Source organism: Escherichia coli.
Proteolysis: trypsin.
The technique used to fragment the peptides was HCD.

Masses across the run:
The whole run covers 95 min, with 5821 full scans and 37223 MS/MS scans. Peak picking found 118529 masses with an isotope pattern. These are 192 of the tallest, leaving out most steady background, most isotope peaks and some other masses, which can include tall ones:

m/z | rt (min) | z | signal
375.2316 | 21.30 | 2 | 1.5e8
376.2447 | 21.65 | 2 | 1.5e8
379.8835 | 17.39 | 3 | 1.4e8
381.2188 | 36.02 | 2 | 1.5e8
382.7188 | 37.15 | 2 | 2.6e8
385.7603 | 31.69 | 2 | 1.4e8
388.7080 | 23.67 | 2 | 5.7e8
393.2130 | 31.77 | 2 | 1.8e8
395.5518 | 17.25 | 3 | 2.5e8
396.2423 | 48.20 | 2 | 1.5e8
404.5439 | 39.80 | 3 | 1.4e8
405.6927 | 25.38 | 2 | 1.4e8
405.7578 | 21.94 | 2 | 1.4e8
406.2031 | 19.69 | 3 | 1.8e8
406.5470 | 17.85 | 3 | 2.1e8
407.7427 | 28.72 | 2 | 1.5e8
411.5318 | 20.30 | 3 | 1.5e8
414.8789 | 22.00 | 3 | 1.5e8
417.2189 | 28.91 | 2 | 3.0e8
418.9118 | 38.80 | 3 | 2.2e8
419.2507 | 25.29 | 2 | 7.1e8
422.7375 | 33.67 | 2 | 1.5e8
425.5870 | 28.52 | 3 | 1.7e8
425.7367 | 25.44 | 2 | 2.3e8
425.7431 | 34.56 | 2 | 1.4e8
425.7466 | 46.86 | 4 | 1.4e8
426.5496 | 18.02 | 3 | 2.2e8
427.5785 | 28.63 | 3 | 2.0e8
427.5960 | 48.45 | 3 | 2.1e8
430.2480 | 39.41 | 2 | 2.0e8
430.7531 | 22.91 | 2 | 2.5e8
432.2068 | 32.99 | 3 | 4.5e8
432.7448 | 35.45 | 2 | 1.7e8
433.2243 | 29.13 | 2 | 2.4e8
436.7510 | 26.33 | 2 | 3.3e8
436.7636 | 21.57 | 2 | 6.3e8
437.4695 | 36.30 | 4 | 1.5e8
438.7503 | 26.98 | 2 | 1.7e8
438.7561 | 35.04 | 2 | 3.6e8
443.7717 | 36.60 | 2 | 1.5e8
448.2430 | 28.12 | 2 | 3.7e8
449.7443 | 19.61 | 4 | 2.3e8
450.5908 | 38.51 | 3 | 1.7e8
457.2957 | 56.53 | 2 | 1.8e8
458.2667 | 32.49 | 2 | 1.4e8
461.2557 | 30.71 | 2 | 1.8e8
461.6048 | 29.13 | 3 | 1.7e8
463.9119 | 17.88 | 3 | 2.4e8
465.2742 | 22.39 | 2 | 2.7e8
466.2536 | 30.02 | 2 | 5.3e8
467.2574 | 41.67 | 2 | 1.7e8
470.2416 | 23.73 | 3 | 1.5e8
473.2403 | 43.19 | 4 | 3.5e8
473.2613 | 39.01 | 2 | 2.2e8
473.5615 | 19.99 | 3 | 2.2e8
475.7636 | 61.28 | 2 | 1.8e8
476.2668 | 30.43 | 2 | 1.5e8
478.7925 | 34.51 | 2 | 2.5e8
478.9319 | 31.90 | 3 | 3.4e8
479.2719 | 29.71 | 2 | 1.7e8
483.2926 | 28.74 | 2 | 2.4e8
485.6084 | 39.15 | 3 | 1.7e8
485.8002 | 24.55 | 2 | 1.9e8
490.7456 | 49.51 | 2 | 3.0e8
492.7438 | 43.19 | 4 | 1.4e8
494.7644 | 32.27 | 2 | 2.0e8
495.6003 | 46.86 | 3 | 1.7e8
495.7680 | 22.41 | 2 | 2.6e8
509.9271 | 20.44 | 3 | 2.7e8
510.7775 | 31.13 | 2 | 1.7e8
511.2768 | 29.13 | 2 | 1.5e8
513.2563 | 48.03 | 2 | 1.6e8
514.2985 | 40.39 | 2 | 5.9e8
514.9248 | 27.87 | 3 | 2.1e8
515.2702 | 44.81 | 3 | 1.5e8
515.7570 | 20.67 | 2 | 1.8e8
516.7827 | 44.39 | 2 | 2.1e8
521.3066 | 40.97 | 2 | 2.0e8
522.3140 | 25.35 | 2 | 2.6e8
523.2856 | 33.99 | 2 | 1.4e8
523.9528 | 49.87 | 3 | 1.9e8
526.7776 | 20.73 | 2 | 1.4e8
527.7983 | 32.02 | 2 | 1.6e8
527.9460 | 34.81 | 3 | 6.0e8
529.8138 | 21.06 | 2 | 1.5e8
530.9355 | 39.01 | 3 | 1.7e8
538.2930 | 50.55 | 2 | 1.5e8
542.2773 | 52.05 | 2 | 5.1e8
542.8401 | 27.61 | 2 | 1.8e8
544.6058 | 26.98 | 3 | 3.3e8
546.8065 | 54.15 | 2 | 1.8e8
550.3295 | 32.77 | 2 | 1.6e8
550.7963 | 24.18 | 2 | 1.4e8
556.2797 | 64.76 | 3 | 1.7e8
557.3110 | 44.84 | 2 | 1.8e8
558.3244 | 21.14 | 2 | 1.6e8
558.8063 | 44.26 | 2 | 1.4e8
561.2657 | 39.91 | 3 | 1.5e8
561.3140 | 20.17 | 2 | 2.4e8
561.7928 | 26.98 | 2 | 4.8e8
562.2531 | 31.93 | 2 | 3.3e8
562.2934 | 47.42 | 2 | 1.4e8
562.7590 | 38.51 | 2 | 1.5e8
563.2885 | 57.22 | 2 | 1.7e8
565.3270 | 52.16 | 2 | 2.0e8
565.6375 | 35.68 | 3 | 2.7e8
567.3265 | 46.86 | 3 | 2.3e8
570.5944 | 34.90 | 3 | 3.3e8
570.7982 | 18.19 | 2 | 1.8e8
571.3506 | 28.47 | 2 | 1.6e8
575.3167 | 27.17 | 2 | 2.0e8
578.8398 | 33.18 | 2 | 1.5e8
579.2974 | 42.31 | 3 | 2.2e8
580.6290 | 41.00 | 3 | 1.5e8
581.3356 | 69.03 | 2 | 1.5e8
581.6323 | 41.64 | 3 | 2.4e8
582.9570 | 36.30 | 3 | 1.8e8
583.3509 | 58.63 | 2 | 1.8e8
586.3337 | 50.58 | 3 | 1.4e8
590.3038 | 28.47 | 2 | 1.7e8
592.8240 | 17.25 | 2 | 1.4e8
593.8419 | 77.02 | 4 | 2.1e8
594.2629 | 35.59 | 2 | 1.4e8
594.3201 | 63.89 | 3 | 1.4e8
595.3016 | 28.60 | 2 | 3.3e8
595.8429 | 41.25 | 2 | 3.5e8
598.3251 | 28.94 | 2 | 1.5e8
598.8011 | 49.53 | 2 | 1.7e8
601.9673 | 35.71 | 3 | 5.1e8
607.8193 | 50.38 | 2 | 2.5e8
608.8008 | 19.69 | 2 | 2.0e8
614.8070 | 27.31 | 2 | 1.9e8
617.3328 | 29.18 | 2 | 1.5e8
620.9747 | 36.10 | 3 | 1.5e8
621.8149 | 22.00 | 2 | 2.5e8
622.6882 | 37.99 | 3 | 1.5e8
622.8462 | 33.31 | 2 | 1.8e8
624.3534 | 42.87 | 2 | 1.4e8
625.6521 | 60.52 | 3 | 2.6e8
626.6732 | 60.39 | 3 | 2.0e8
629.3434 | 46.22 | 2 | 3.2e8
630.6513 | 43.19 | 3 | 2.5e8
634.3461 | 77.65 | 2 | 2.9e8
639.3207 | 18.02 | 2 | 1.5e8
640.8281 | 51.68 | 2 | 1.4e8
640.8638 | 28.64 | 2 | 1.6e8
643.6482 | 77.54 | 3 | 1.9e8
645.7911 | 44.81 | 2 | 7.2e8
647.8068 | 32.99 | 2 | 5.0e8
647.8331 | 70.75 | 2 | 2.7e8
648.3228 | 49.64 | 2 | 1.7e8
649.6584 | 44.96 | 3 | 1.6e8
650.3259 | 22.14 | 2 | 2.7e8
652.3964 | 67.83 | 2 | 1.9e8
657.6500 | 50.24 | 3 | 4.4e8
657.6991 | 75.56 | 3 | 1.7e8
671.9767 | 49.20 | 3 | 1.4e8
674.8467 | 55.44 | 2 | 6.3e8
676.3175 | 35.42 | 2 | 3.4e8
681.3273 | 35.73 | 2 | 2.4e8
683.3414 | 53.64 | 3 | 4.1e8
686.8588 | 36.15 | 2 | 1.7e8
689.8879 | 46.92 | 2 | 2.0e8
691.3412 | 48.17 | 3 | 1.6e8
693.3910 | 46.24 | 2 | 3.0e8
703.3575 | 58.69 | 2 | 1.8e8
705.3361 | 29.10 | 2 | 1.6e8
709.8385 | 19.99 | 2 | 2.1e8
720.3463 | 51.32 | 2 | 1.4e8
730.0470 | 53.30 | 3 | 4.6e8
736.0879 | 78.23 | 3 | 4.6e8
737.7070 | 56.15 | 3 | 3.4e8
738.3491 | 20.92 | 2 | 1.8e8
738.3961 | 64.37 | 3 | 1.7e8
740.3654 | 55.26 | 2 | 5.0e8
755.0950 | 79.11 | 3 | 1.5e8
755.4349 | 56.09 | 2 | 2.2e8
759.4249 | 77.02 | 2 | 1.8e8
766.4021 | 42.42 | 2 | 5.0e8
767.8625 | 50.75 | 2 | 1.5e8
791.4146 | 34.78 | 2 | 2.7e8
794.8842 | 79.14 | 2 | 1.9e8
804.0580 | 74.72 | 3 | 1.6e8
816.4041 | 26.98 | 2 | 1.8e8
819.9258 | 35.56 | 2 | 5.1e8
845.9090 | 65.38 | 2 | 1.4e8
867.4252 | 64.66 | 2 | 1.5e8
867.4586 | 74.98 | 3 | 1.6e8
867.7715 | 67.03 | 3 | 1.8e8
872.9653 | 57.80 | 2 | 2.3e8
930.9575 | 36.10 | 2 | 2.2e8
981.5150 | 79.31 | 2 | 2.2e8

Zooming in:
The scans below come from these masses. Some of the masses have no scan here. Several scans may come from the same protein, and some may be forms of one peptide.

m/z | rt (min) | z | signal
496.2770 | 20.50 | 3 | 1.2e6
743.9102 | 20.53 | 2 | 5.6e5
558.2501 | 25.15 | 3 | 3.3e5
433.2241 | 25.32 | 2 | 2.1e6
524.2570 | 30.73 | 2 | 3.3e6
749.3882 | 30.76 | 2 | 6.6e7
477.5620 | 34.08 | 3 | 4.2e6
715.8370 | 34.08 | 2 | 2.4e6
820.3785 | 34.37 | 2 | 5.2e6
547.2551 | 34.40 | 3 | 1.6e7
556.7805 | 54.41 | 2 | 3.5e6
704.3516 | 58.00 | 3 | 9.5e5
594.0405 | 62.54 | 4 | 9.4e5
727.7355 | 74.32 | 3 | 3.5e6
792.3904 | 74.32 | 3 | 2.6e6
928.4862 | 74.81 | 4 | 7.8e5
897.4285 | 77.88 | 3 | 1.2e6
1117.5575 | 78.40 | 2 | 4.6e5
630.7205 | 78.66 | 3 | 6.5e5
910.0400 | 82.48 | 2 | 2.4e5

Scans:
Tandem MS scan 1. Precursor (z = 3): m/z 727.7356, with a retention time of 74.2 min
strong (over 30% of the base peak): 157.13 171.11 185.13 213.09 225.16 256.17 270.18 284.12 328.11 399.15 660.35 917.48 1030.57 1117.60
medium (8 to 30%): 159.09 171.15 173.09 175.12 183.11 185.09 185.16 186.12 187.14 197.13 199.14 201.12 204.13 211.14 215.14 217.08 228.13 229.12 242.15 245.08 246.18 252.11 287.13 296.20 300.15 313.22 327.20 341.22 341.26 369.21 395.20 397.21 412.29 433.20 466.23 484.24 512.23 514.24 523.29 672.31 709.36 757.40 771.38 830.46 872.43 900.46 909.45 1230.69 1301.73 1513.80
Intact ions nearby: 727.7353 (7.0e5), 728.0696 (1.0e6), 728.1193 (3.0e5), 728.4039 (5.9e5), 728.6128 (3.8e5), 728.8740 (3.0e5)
Peptide matches:
1. LGVVALDPDALSISGLHNYVK [firm, 99%]
Source protein: Lipopolysaccharide export system permease protein LptG (lptG, P0ADC6)
Fragment assignments: 246.18 [y2]; 523.29 [y4]; 660.35 [y5]; 917.48 [y8]; 1030.57 [y9]; 1117.60 [y10]; 1230.69 [y11]; 1301.73 [y12]; 1513.80 [y14]; 757.40 [y14²⁺]; 171.11 [b2]; 270.18 [b3]; 900.46 [y8-NH3]; 256.17 [internal-GVV]; 284.12 [internal-PDA]; 300.15 [internal-ALD]; 327.20 [internal-GVVA]; 328.11 [internal-DPD]; 397.21 [internal-ALDP]; 399.15 [internal-DPDA]; 484.24 [internal-PDALS]; 514.24 [internal-HNYV]

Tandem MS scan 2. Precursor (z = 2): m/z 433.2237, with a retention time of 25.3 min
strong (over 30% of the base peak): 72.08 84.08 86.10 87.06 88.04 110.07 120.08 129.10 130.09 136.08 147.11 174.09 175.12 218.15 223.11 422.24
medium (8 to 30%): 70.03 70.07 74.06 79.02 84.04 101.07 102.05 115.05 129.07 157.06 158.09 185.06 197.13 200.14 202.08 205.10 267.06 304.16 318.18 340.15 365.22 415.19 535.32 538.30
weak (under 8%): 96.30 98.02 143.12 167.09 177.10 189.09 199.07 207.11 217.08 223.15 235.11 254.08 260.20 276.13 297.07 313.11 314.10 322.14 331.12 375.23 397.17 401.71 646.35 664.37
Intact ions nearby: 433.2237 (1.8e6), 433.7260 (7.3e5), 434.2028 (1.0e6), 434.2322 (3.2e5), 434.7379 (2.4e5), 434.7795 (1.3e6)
Peptide matches:
1. NDTQFIK [speculative, 30%]
2. anything else [fair, 70%]
Source protein: O antigen flippase Wzx (wzx, A0A9Q6ZP70), if the peptide is right
Fragment assignments: 147.11 [y1]; 260.20 [y2]; 535.32 [y4]; 331.12 [b3]; 129.10 [y1-H2O]; 130.09 [y1-NH3]; 313.11 [b3-H2O]; 314.10 [b3-NH3]; 87.06 [a1]; 202.08 [a2]; 74.06 [T immonium]; 84.04 [Q-NH3 immonium]; 84.08 [K-NH3 immonium]; 86.10 [L/I immonium]; 88.04 [D immonium]; 101.07 [Q immonium]; 120.08 [F immonium]

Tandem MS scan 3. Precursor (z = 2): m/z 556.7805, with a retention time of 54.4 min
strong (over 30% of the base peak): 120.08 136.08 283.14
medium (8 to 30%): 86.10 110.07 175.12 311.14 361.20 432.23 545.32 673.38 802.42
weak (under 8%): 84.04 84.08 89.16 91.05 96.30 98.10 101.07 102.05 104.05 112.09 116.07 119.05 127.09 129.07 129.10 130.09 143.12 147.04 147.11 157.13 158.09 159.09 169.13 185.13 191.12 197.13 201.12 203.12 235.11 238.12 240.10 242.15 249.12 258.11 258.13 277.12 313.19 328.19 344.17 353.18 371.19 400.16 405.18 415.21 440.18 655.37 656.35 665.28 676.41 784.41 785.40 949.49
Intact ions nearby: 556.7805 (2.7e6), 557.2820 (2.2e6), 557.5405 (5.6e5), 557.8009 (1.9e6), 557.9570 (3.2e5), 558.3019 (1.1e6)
Peptide matches:
1. YFEQLAWR [firm, 99%]
Source protein: 5-oxoprolinase subunit C (pxpC, P75745)
Fragment assignments: 175.12 [y1]; 361.20 [y2]; 432.23 [y3]; 545.32 [y4]; 673.38 [y5]; 802.42 [y6]; 949.49 [y7]; 311.14 [b2]; 440.18 [b3]; 158.09 [y1-NH3]; 344.17 [y2-NH3]; 415.21 [y3-NH3]; 656.35 [y5-NH3]; 784.41 [y6-H2O]; 283.14 [a2]; 157.13 [internal-LA-CO]; 185.13 [internal-LA]; 240.10 [internal-EQ-H2O]; 242.15 [internal-QL]; 249.12 [internal-FE-CO]; 258.11 [internal-EQ]; 277.12 [internal-FE]; 313.19 [internal-QLA]; 353.18 [internal-EQL-H2O]; 371.19 [internal-EQL]; 405.18 [internal-FEQ]; 84.04 [E-H2O immonium]; 86.10 [L/I immonium]; 101.07 [Q immonium]; 102.05 [E immonium]; 112.09 [R-NH3 immonium]; 120.08 [F immonium]; 136.08 [Y immonium]; 159.09 [W immonium]

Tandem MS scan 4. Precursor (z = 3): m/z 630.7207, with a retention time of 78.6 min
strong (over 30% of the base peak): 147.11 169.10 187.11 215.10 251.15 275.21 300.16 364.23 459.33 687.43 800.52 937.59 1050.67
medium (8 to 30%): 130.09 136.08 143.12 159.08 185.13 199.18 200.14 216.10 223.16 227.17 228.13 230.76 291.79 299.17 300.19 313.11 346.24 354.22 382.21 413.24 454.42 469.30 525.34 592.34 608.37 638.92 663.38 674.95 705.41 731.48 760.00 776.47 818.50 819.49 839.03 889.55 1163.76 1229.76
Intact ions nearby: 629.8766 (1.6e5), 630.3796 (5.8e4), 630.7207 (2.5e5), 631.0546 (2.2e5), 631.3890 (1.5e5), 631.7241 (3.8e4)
Peptide matches:
1. VDTGGLALLLHLIDLAKK [firm, 99%]
Source protein: Intermembrane phospholipid transport system binding protein MlaB (mlaB, P64602)
Fragment assignments: 147.11 [y1]; 275.21 [y2]; 346.24 [y3]; 459.33 [y4]; 687.43 [y6]; 800.52 [y7]; 937.59 [y8]; 469.30 [y8²⁺]; 1050.67 [y9]; 1163.76 [y10]; 638.92 [y11²⁺]; 215.10 [b2]; 130.09 [y1-NH3]; 187.11 [a2]; 159.08 [internal-TG]; 185.13 [internal-LA]; 199.18 [internal-LL-CO]; 200.14 [internal-AK]; 216.10 [internal-TGG]; 223.16 [internal-LH-CO]; 227.17 [internal-LL]; 228.13 [internal-GGL]; 251.15 [internal-LH]; 299.17 [internal-GGLA]; 300.16 [internal-DLA]; 364.23 [internal-LLH]; 413.24 [internal-IDLA]

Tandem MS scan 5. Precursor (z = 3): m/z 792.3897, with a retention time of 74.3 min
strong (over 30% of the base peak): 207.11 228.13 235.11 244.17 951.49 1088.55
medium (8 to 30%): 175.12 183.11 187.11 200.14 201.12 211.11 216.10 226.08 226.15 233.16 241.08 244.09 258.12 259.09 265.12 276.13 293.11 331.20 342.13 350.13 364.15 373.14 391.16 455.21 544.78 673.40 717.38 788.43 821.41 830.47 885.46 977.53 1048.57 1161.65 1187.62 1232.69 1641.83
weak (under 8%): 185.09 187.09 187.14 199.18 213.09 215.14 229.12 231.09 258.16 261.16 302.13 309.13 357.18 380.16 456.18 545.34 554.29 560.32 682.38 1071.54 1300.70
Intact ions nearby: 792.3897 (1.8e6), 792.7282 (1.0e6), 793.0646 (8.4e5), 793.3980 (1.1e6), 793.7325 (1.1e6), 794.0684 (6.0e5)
Peptide matches:
1. AYEEGWVGNHALAFIGDTLSPK [good, 90%]
Source protein: Uncharacterized protein YidR (yidR, P31455)
Fragment assignments: 244.17 [y2]; 331.20 [y3]; 545.34 [y5]; 717.38 [y7]; 830.47 [y8]; 977.53 [y9]; 1048.57 [y10]; 1161.65 [y11]; 1232.69 [y12]; 235.11 [b2]; 364.15 [b3]; 226.15 [y2-H2O]; 207.11 [a2]; 309.13 [internal-GNH]
Apparently also in the isolation window: INEEFQDYAWVKPEDLVHYDLNVATR, charge 4, m/z 791.89; its peaks: 175.12 [y1]; 228.13 [b2]; 357.18 [b3]; 673.40 [y6]; 788.43 [y7]; 951.49 [y8]; 1088.55 [y9]; 1187.62 [y10]; 1300.70 [y11]; 1641.83 [y14]

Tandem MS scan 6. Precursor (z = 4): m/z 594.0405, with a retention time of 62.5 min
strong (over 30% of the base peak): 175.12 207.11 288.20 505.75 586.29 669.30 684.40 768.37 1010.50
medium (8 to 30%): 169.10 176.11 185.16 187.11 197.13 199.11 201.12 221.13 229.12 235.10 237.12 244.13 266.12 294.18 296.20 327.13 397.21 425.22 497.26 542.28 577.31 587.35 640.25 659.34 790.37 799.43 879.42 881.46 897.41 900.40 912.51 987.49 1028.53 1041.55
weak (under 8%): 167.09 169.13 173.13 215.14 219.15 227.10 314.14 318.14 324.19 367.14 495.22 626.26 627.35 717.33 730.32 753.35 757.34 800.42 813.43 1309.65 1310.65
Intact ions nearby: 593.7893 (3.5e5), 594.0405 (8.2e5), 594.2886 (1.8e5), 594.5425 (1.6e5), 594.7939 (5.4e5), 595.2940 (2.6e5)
Peptide matches:
1. VSFTYNDHVMHELDPALDLR selected as M+1 [good, 90%]
Source protein: Uncharacterized protein YidR (yidR, P31455)
Fragment assignments: 175.12 [y1]; 288.20 [y2]; 587.35 [y5]; 294.18 [y5²⁺]; 684.40 [y6]; 799.43 [y7]; 912.51 [y8]; 1041.55 [y9]; 1309.65 [y11]; 187.11 [b2]; 879.42 [y15-NH3²⁺]; 169.10 [b2-H2O]; 367.14 [internal-NDH]; 397.21 [internal-LDPA]; 1310.65 [y11 13C]

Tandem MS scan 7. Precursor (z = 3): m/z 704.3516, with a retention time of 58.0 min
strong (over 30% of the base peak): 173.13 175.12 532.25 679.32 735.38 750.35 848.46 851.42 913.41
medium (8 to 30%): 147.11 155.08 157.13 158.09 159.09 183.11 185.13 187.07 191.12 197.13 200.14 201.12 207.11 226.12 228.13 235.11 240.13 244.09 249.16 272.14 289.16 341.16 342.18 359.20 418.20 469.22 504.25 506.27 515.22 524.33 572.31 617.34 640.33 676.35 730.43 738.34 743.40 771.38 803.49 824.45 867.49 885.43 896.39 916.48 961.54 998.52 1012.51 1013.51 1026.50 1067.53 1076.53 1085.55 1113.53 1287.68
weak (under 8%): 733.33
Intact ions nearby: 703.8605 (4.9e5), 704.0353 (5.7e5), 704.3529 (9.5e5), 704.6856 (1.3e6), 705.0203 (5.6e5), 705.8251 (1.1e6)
Peptide matches:
1. VKGDEELGGISIYAFNENR [firm, 99%]
Source protein: Lipopolysaccharide export system permease protein LptG (lptG, P0ADC6)
Fragment assignments: 175.12 [y1]; 289.16 [y2]; 418.20 [y3]; 532.25 [y4]; 679.32 [y5]; 750.35 [y6]; 913.41 [y7]; 1026.50 [y8]; 1113.53 [y9]; 771.38 [b7]; 885.43 [b9]; 998.52 [b10]; 1085.55 [b11]; 158.09 [y1-NH3]; 272.14 [y2-NH3]; 515.22 [y4-NH3]; 733.33 [y6-NH3]; 896.39 [y7-NH3]; 1067.53 [b11-H2O]; 173.13 [internal-IS-CO]; 183.11 [internal-IS-H2O]; 201.12 [internal-IS]; 207.11 [internal-YA-CO]; 228.13 [internal-LGG]; 235.11 [internal-YA]

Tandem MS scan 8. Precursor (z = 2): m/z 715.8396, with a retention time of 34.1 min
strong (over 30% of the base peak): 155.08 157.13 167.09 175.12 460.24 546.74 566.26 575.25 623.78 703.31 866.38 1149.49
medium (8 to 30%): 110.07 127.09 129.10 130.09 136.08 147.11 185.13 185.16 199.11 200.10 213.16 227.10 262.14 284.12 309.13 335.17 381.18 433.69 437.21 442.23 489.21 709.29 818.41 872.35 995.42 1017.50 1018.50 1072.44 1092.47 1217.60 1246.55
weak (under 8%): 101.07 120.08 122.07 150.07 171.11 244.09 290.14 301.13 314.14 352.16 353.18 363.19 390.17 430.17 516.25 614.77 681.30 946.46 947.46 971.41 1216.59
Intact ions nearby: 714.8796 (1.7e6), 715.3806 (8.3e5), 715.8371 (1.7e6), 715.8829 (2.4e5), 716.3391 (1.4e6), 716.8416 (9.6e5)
Peptide matches:
1. ALPGPEYHEFDR [firm, 99%]
Source protein: 5-oxoprolinase subunit C (pxpC, P75745)
Fragment assignments: 175.12 [y1]; 290.14 [y2]; 437.21 [y3]; 566.26 [y4]; 703.31 [y5]; 866.38 [y6]; 433.69 [y6²⁺]; 995.42 [y7]; 1092.47 [y8]; 546.74 [y8²⁺]; 1149.49 [y9]; 575.25 [y9²⁺]; 1246.55 [y10]; 623.78 [y10²⁺]; 185.13 [b2]; 489.21 [y7-H2O²⁺]; 614.77 [y10-H2O²⁺]; 157.13 [a2]; 127.09 [internal-PG-CO]; 155.08 [internal-PG]; 199.11 [internal-PE-CO]; 227.10 [internal-PE]; 284.12 [internal-GPE]; 301.13 [internal-YH]; 381.18 [internal-PGPE]; 390.17 [internal-PEY]; 430.17 [internal-EYH]; 681.30 [internal-PGPEYH]; 110.07 [H immonium]; 120.08 [F immonium]; 136.08 [Y immonium]

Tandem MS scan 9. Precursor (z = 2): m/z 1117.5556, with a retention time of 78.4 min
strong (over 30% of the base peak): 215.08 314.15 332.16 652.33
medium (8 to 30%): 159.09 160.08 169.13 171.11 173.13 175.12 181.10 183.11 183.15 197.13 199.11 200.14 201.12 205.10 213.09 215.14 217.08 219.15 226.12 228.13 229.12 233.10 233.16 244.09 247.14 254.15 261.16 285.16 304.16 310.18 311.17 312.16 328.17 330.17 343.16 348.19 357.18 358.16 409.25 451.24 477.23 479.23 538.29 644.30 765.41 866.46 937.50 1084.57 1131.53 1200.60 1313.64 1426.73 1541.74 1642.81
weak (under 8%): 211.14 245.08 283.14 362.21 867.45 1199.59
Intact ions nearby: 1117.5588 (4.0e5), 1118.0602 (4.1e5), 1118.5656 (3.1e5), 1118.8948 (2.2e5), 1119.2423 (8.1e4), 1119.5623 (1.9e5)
Peptide matches:
1. MTVFITDLNDFATINEVYK [firm, 99%]
Source protein: Putative reactive intermediate deaminase TdcF (tdcF, P0AGL2)
Fragment assignments: 310.18 [y2]; 409.25 [y3]; 538.29 [y4]; 652.33 [y5]; 765.41 [y6]; 866.46 [y7]; 937.50 [y8]; 1084.57 [y9]; 1199.59 [y10]; 1313.64 [y11]; 1426.73 [y12]; 1541.74 [y13]; 1642.81 [y14]; 233.10 [b2]; 332.16 [b3]; 479.23 [b4]; 215.08 [b2-H2O]; 314.15 [b3-H2O]; 205.10 [a2]; 451.24 [a4]; 173.13 [internal-TV-CO]; 183.11 [internal-TV-H2O]; 197.13 [internal-IT-H2O]; 200.14 [internal-LN-CO]; 201.12 [internal-TV]; 215.14 [internal-IT]; 217.08 [internal-TD]; 219.15 [internal-VF-CO]; 228.13 [internal-LN]; 229.12 [internal-DL]; 233.16 [internal-FI-CO]; 244.09 [internal-NE]; 247.14 [internal-VF]; 261.16 [internal-FI]; 312.16 [internal-ITD-H2O]; 330.17 [internal-ITD]; 343.16 [internal-DLN]; 348.19 [internal-TVF]; 357.18 [internal-INE]; 362.21 [internal-FIT]; 477.23 [internal-FITD]; 1200.60 [y10 13C]

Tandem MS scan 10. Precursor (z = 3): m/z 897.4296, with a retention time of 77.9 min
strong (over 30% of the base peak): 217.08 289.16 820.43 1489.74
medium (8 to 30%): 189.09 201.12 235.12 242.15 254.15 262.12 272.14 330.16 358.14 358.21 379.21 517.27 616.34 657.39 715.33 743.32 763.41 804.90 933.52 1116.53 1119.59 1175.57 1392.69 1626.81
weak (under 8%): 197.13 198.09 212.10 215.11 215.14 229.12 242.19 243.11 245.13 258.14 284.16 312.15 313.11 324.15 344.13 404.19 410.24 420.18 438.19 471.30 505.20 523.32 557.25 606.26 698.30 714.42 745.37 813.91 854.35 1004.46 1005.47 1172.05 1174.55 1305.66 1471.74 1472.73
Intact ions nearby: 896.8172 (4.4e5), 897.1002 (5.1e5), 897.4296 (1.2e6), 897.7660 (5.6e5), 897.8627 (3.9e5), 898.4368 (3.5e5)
Peptide matches:
1. TDIQSAFNWHPSGEWLGFVLDNR selected as M+1 [good, 85%]
2. TDIQ(deam)SAFNWHPSGEWLGFVLDNR [speculative, 10%]
Either deamidation, or the instrument picked a heavier isotope.
Source protein: Uncharacterized protein YidR (yidR, P31455)
Fragment assignments, assuming the first: 289.16 [y2]; 404.19 [y3]; 517.27 [y4]; 616.34 [y5]; 763.41 [y6]; 820.43 [y7]; 933.52 [y8]; 1119.59 [y9]; 1305.66 [y11]; 1392.69 [y12]; 1489.74 [y13]; 745.37 [y13²⁺]; 1626.81 [y14]; 813.91 [y14²⁺]; 1116.53 [y19²⁺]; 217.08 [b2]; 330.16 [b3]; 272.14 [y2-NH3]; 1471.74 [y13-H2O]; 1472.73 [y13-NH3]; 804.90 [y14-H2O²⁺]; 1172.05 [y20-NH3²⁺]; 312.15 [b3-H2O]; 189.09 [a2]; 201.12 [internal-DI-CO]; 229.12 [internal-DI]; 235.12 [internal-HP]; 242.15 [internal-IQ]; 262.12 [internal-FN]; 324.15 [internal-WH]; 438.19 [internal-NWH]

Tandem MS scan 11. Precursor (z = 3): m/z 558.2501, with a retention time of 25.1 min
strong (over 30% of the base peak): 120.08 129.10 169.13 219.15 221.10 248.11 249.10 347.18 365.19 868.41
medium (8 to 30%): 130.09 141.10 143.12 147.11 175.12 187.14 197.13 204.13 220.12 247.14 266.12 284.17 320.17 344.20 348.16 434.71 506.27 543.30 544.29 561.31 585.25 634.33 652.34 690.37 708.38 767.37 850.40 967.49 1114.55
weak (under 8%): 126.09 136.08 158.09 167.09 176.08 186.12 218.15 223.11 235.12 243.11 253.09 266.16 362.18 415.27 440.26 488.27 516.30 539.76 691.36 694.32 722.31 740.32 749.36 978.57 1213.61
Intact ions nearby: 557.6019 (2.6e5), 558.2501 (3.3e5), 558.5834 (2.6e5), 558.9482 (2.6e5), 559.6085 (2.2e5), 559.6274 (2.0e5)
Peptide matches: none found

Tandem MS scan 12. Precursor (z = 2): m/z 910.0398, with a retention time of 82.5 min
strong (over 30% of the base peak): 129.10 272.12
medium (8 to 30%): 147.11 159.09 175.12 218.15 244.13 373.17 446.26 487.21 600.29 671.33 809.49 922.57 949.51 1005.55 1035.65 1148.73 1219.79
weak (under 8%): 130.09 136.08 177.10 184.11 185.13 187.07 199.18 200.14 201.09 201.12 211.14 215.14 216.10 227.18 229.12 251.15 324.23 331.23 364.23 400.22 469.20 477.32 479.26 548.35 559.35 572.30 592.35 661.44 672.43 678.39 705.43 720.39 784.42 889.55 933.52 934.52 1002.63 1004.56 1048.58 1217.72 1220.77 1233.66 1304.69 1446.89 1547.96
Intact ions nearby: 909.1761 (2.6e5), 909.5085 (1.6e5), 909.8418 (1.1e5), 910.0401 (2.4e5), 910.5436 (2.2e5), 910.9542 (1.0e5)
Peptide matches:
1. (cam)-VDTGGLALLLHLIDLAK [fair, 75%]
2. anything else [speculative, 25%]
Source protein: Intermembrane phospholipid transport system binding protein MlaB (mlaB, P64602), if the peptide is right
Fragment assignments: 147.11 [y1]; 218.15 [y2]; 331.23 [y3]; 446.26 [y4]; 559.35 [y5]; 672.43 [y6]; 809.49 [y7]; 922.57 [y8]; 1035.65 [y9]; 1148.73 [y10]; 1446.89 [y14]; 1547.96 [y15]; 272.12 [b2]; 373.17 [b3]; 487.21 [b5]; 600.29 [b6]; 671.33 [b7]; 784.42 [b8]; 130.09 [y1-NH3]; 200.14 [y2-H2O]; 201.12 [y2-NH3]; 469.20 [b5-H2O]; 129.10 [a1]; 244.13 [a2]; 572.30 [a6]; 185.13 [internal-LA]; 199.18 [internal-LL-CO]; 216.10 [internal-TGG]; 227.18 [internal-LL]; 229.12 [internal-ID]; 251.15 [internal-LH]; 364.23 [internal-LLH]; 477.32 [internal-LLLH]; 479.26 [internal-HLID]

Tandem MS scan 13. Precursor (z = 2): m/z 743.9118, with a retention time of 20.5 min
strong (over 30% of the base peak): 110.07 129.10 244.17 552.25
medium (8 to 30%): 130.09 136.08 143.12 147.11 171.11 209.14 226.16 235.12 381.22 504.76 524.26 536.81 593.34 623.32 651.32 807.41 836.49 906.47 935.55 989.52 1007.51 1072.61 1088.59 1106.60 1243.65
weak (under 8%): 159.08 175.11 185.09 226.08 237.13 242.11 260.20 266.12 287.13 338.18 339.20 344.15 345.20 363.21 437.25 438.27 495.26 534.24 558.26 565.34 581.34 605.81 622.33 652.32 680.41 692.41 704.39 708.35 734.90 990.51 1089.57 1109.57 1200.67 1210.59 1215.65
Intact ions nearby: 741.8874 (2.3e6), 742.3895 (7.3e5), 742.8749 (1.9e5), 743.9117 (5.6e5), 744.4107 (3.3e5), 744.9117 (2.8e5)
Peptide matches:
1. ASQGAHVGVVTVHPK [firm, 99%]
Source protein: Uncharacterized protein YidR (yidR, P31455)
Fragment assignments: 147.11 [y1]; 244.17 [y2]; 381.22 [y3]; 581.34 [y5]; 680.41 [y6]; 836.49 [y8]; 935.55 [y9]; 1072.61 [y10]; 536.81 [y10²⁺]; 1200.67 [y12]; 159.08 [b2]; 287.13 [b3]; 344.15 [b4]; 552.25 [b6]; 651.32 [b7]; 708.35 [b8]; 807.41 [b9]; 906.47 [b10]; 1007.51 [b11]; 1106.60 [b12]; 1243.65 [b13]; 622.33 [b13²⁺]; 129.10 [y1-H2O]; 130.09 [y1-NH3]; 226.16 [y2-H2O]; 363.21 [y3-H2O]; 534.24 [b6-H2O]; 989.52 [b11-H2O]; 990.51 [b11-NH3]; 495.26 [b11-H2O²⁺]; 1088.59 [b12-H2O]; 1089.57 [b12-NH3]; 524.26 [a6]; 623.32 [a7]; 1215.65 [a13]; 734.90 [prec-H2O²⁺]; 209.14 [internal-HV-CO]; 235.12 [internal-HP]; 237.13 [internal-HV]; 266.12 [internal-GAH]; 338.18 [internal-TVH]; 437.25 [internal-VTVH]; 110.07 [H immonium]

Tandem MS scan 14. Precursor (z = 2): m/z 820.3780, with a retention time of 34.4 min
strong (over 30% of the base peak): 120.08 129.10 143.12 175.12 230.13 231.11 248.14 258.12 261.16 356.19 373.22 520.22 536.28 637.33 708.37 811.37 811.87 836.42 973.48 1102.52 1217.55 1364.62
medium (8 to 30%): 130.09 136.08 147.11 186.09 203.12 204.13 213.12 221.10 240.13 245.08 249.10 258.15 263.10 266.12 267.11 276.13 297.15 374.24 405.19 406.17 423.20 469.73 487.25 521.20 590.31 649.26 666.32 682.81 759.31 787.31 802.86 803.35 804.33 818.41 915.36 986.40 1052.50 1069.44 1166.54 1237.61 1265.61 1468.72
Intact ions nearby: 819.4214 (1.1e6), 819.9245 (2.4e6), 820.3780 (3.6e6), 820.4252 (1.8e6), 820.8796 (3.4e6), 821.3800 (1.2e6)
Peptide matches:
1. QFFDEHQATYPTR [firm, 99%]
Source protein: Putative reactive intermediate deaminase TdcF (tdcF, P0AGL2)
Fragment assignments: 175.12 [y1]; 373.22 [y3]; 536.28 [y4]; 637.33 [y5]; 708.37 [y6]; 836.42 [y7]; 973.48 [y8]; 487.25 [y8²⁺]; 1102.52 [y9]; 1217.55 [y10]; 1364.62 [y11]; 682.81 [y11²⁺]; 276.13 [b2]; 423.20 [b3]; 804.33 [b6]; 356.19 [y3-NH3]; 818.41 [y7-H2O]; 258.12 [b2-H2O]; 405.19 [b3-H2O]; 406.17 [b3-NH3]; 520.22 [b4-H2O]; 521.20 [b4-NH3]; 649.26 [b5-H2O]; 787.31 [b6-NH3]; 915.36 [b7-NH3]; 986.40 [b8-NH3]; 248.14 [a2]; 811.37 [prec-H2O²⁺]; 811.87 [prec-NH3²⁺]; 245.08 [internal-DE]; 249.10 [internal-EH-H2O]; 263.10 [internal-FD]; 266.12 [internal-HQ]; 267.11 [internal-EH]; 120.08 [F immonium]; 136.08 [Y immonium]

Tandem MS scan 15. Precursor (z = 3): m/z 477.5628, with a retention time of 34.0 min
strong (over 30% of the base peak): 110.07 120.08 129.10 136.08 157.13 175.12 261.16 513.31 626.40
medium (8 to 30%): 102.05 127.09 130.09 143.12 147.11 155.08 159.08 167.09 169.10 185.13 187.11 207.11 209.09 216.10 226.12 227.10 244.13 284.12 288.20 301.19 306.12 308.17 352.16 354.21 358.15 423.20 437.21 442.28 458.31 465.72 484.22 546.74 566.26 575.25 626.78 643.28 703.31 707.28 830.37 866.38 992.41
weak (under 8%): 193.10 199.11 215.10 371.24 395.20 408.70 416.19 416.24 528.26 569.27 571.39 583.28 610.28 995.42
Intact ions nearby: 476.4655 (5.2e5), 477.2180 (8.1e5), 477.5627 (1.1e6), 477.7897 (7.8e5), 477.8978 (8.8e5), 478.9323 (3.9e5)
The same neutral mass as scan 8, at another charge and at about the same time. Shared peaks include that scan's y1, y3, y4, y5, y6, y7, y8²⁺ and y9²⁺.
Peptide matches:
1. ALPGPEYHEFDR [firm, 99%]
Source protein: 5-oxoprolinase subunit C (pxpC, P75745)
Fragment assignments: 175.12 [y1]; 437.21 [y3]; 566.26 [y4]; 703.31 [y5]; 352.16 [y5²⁺]; 866.38 [y6]; 995.42 [y7]; 546.74 [y8²⁺]; 575.25 [y9²⁺]; 416.19 [y10³⁺]; 185.13 [b2]; 157.13 [a2]; 284.12 [internal-GPE]; 102.05 [E immonium]; 110.07 [H immonium]; 120.08 [F immonium]; 136.08 [Y immonium]

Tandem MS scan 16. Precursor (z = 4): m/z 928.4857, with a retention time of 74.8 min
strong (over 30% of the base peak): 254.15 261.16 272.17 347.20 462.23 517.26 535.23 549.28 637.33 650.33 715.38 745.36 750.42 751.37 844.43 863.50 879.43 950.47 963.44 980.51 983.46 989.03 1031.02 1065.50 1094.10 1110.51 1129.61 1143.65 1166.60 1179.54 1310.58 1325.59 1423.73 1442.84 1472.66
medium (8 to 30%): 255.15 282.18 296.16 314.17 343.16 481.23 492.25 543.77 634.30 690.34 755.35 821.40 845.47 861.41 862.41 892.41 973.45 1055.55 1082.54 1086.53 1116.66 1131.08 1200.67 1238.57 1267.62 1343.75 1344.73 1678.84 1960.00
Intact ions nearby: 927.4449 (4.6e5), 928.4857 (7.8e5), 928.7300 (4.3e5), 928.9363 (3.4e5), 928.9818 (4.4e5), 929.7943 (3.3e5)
Peptide matches:
1. ELLSHGLLPGVVQVPHN(deam)GQPIVLMNDAQTTGGYPR selected as M+2 [good, 85%]
2. anything else [speculative, 15%]
Source protein: 5-oxoprolinase subunit C (pxpC, P75745)
Fragment assignments: 272.17 [y2]; 492.25 [y4]; 549.28 [y5]; 650.33 [y6]; 751.37 [y7]; 879.43 [y8]; 950.47 [y9]; 1065.50 [y10]; 1179.54 [y11]; 1310.58 [y12]; 1423.73 [y27²⁺]; 637.33 [b6]; 750.42 [b7]; 863.50 [b8]; 1442.84 [b14]; 989.03 [b19²⁺]; 1094.10 [b21²⁺]; 255.15 [y2-NH3]; 862.41 [y8-NH3]; 254.15 [internal-PGV]; 535.23 [internal-PHN(deam)GQ]

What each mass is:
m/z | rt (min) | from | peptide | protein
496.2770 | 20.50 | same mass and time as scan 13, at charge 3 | ASQGAHVGVVTVHPK | yidR
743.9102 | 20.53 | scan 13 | ASQGAHVGVVTVHPK | yidR
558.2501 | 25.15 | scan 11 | unassigned | -
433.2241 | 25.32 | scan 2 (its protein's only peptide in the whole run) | NDTQFIK (only a guess) | wzx, if the peptide is right (rests on one peptide)
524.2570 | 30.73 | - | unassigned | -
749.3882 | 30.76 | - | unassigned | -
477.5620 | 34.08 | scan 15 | ALPGPEYHEFDR | pxpC
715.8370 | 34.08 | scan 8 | ALPGPEYHEFDR | pxpC
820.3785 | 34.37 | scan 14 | QFFDEHQATYPTR | tdcF
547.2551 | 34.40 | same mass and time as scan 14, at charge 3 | QFFDEHQATYPTR | tdcF
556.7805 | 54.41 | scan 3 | YFEQLAWR | pxpC
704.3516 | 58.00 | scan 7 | VKGDEELGGISIYAFNENR | lptG
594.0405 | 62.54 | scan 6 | VSFTYNDHVMHELDPALDLR selected as M+1 | yidR
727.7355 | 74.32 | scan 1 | LGVVALDPDALSISGLHNYVK | lptG
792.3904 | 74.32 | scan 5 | AYEEGWVGNHALAFIGDTLSPK | yidR
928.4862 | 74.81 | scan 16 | ELLSHGLLPGVVQVPHN(deam)GQPIVLMNDAQTTGGYPR selected as M+2 | pxpC
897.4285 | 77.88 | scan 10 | TDIQSAFNWHPSGEWLGFVLDNR selected as M+1 | yidR
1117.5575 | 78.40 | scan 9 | MTVFITDLNDFATINEVYK | tdcF
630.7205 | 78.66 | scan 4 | VDTGGLALLLHLIDLAKK | mlaB
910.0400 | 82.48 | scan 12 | (cam)-VDTGGLALLLHLIDLAK (uncertain) | mlaB, if the peptide is right

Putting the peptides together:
- Scans 1 and 7: 2 peptides of Lipopolysaccharide export system permease protein LptG (lptG, P0ADC6). These scans cover residues 166-184 and 239-259 of its 360 residues.
- Scans 3, 8, 15 and 16: 3 peptides of 5-oxoprolinase subunit C (pxpC, P75745). These scans cover residues 176-187, 223-257 and 298-305 of its 310 residues.
- Scans 5, 6, 10 and 13: 4 peptides of Uncharacterized protein YidR (yidR, P31455). These scans cover residues 69-83, 150-169, 216-237 and 342-364 of its 415 residues.
- Scans 9 and 14: 2 peptides of Putative reactive intermediate deaminase TdcF (tdcF, P0AGL2). These scans cover residues 74-105 of its 129 residues.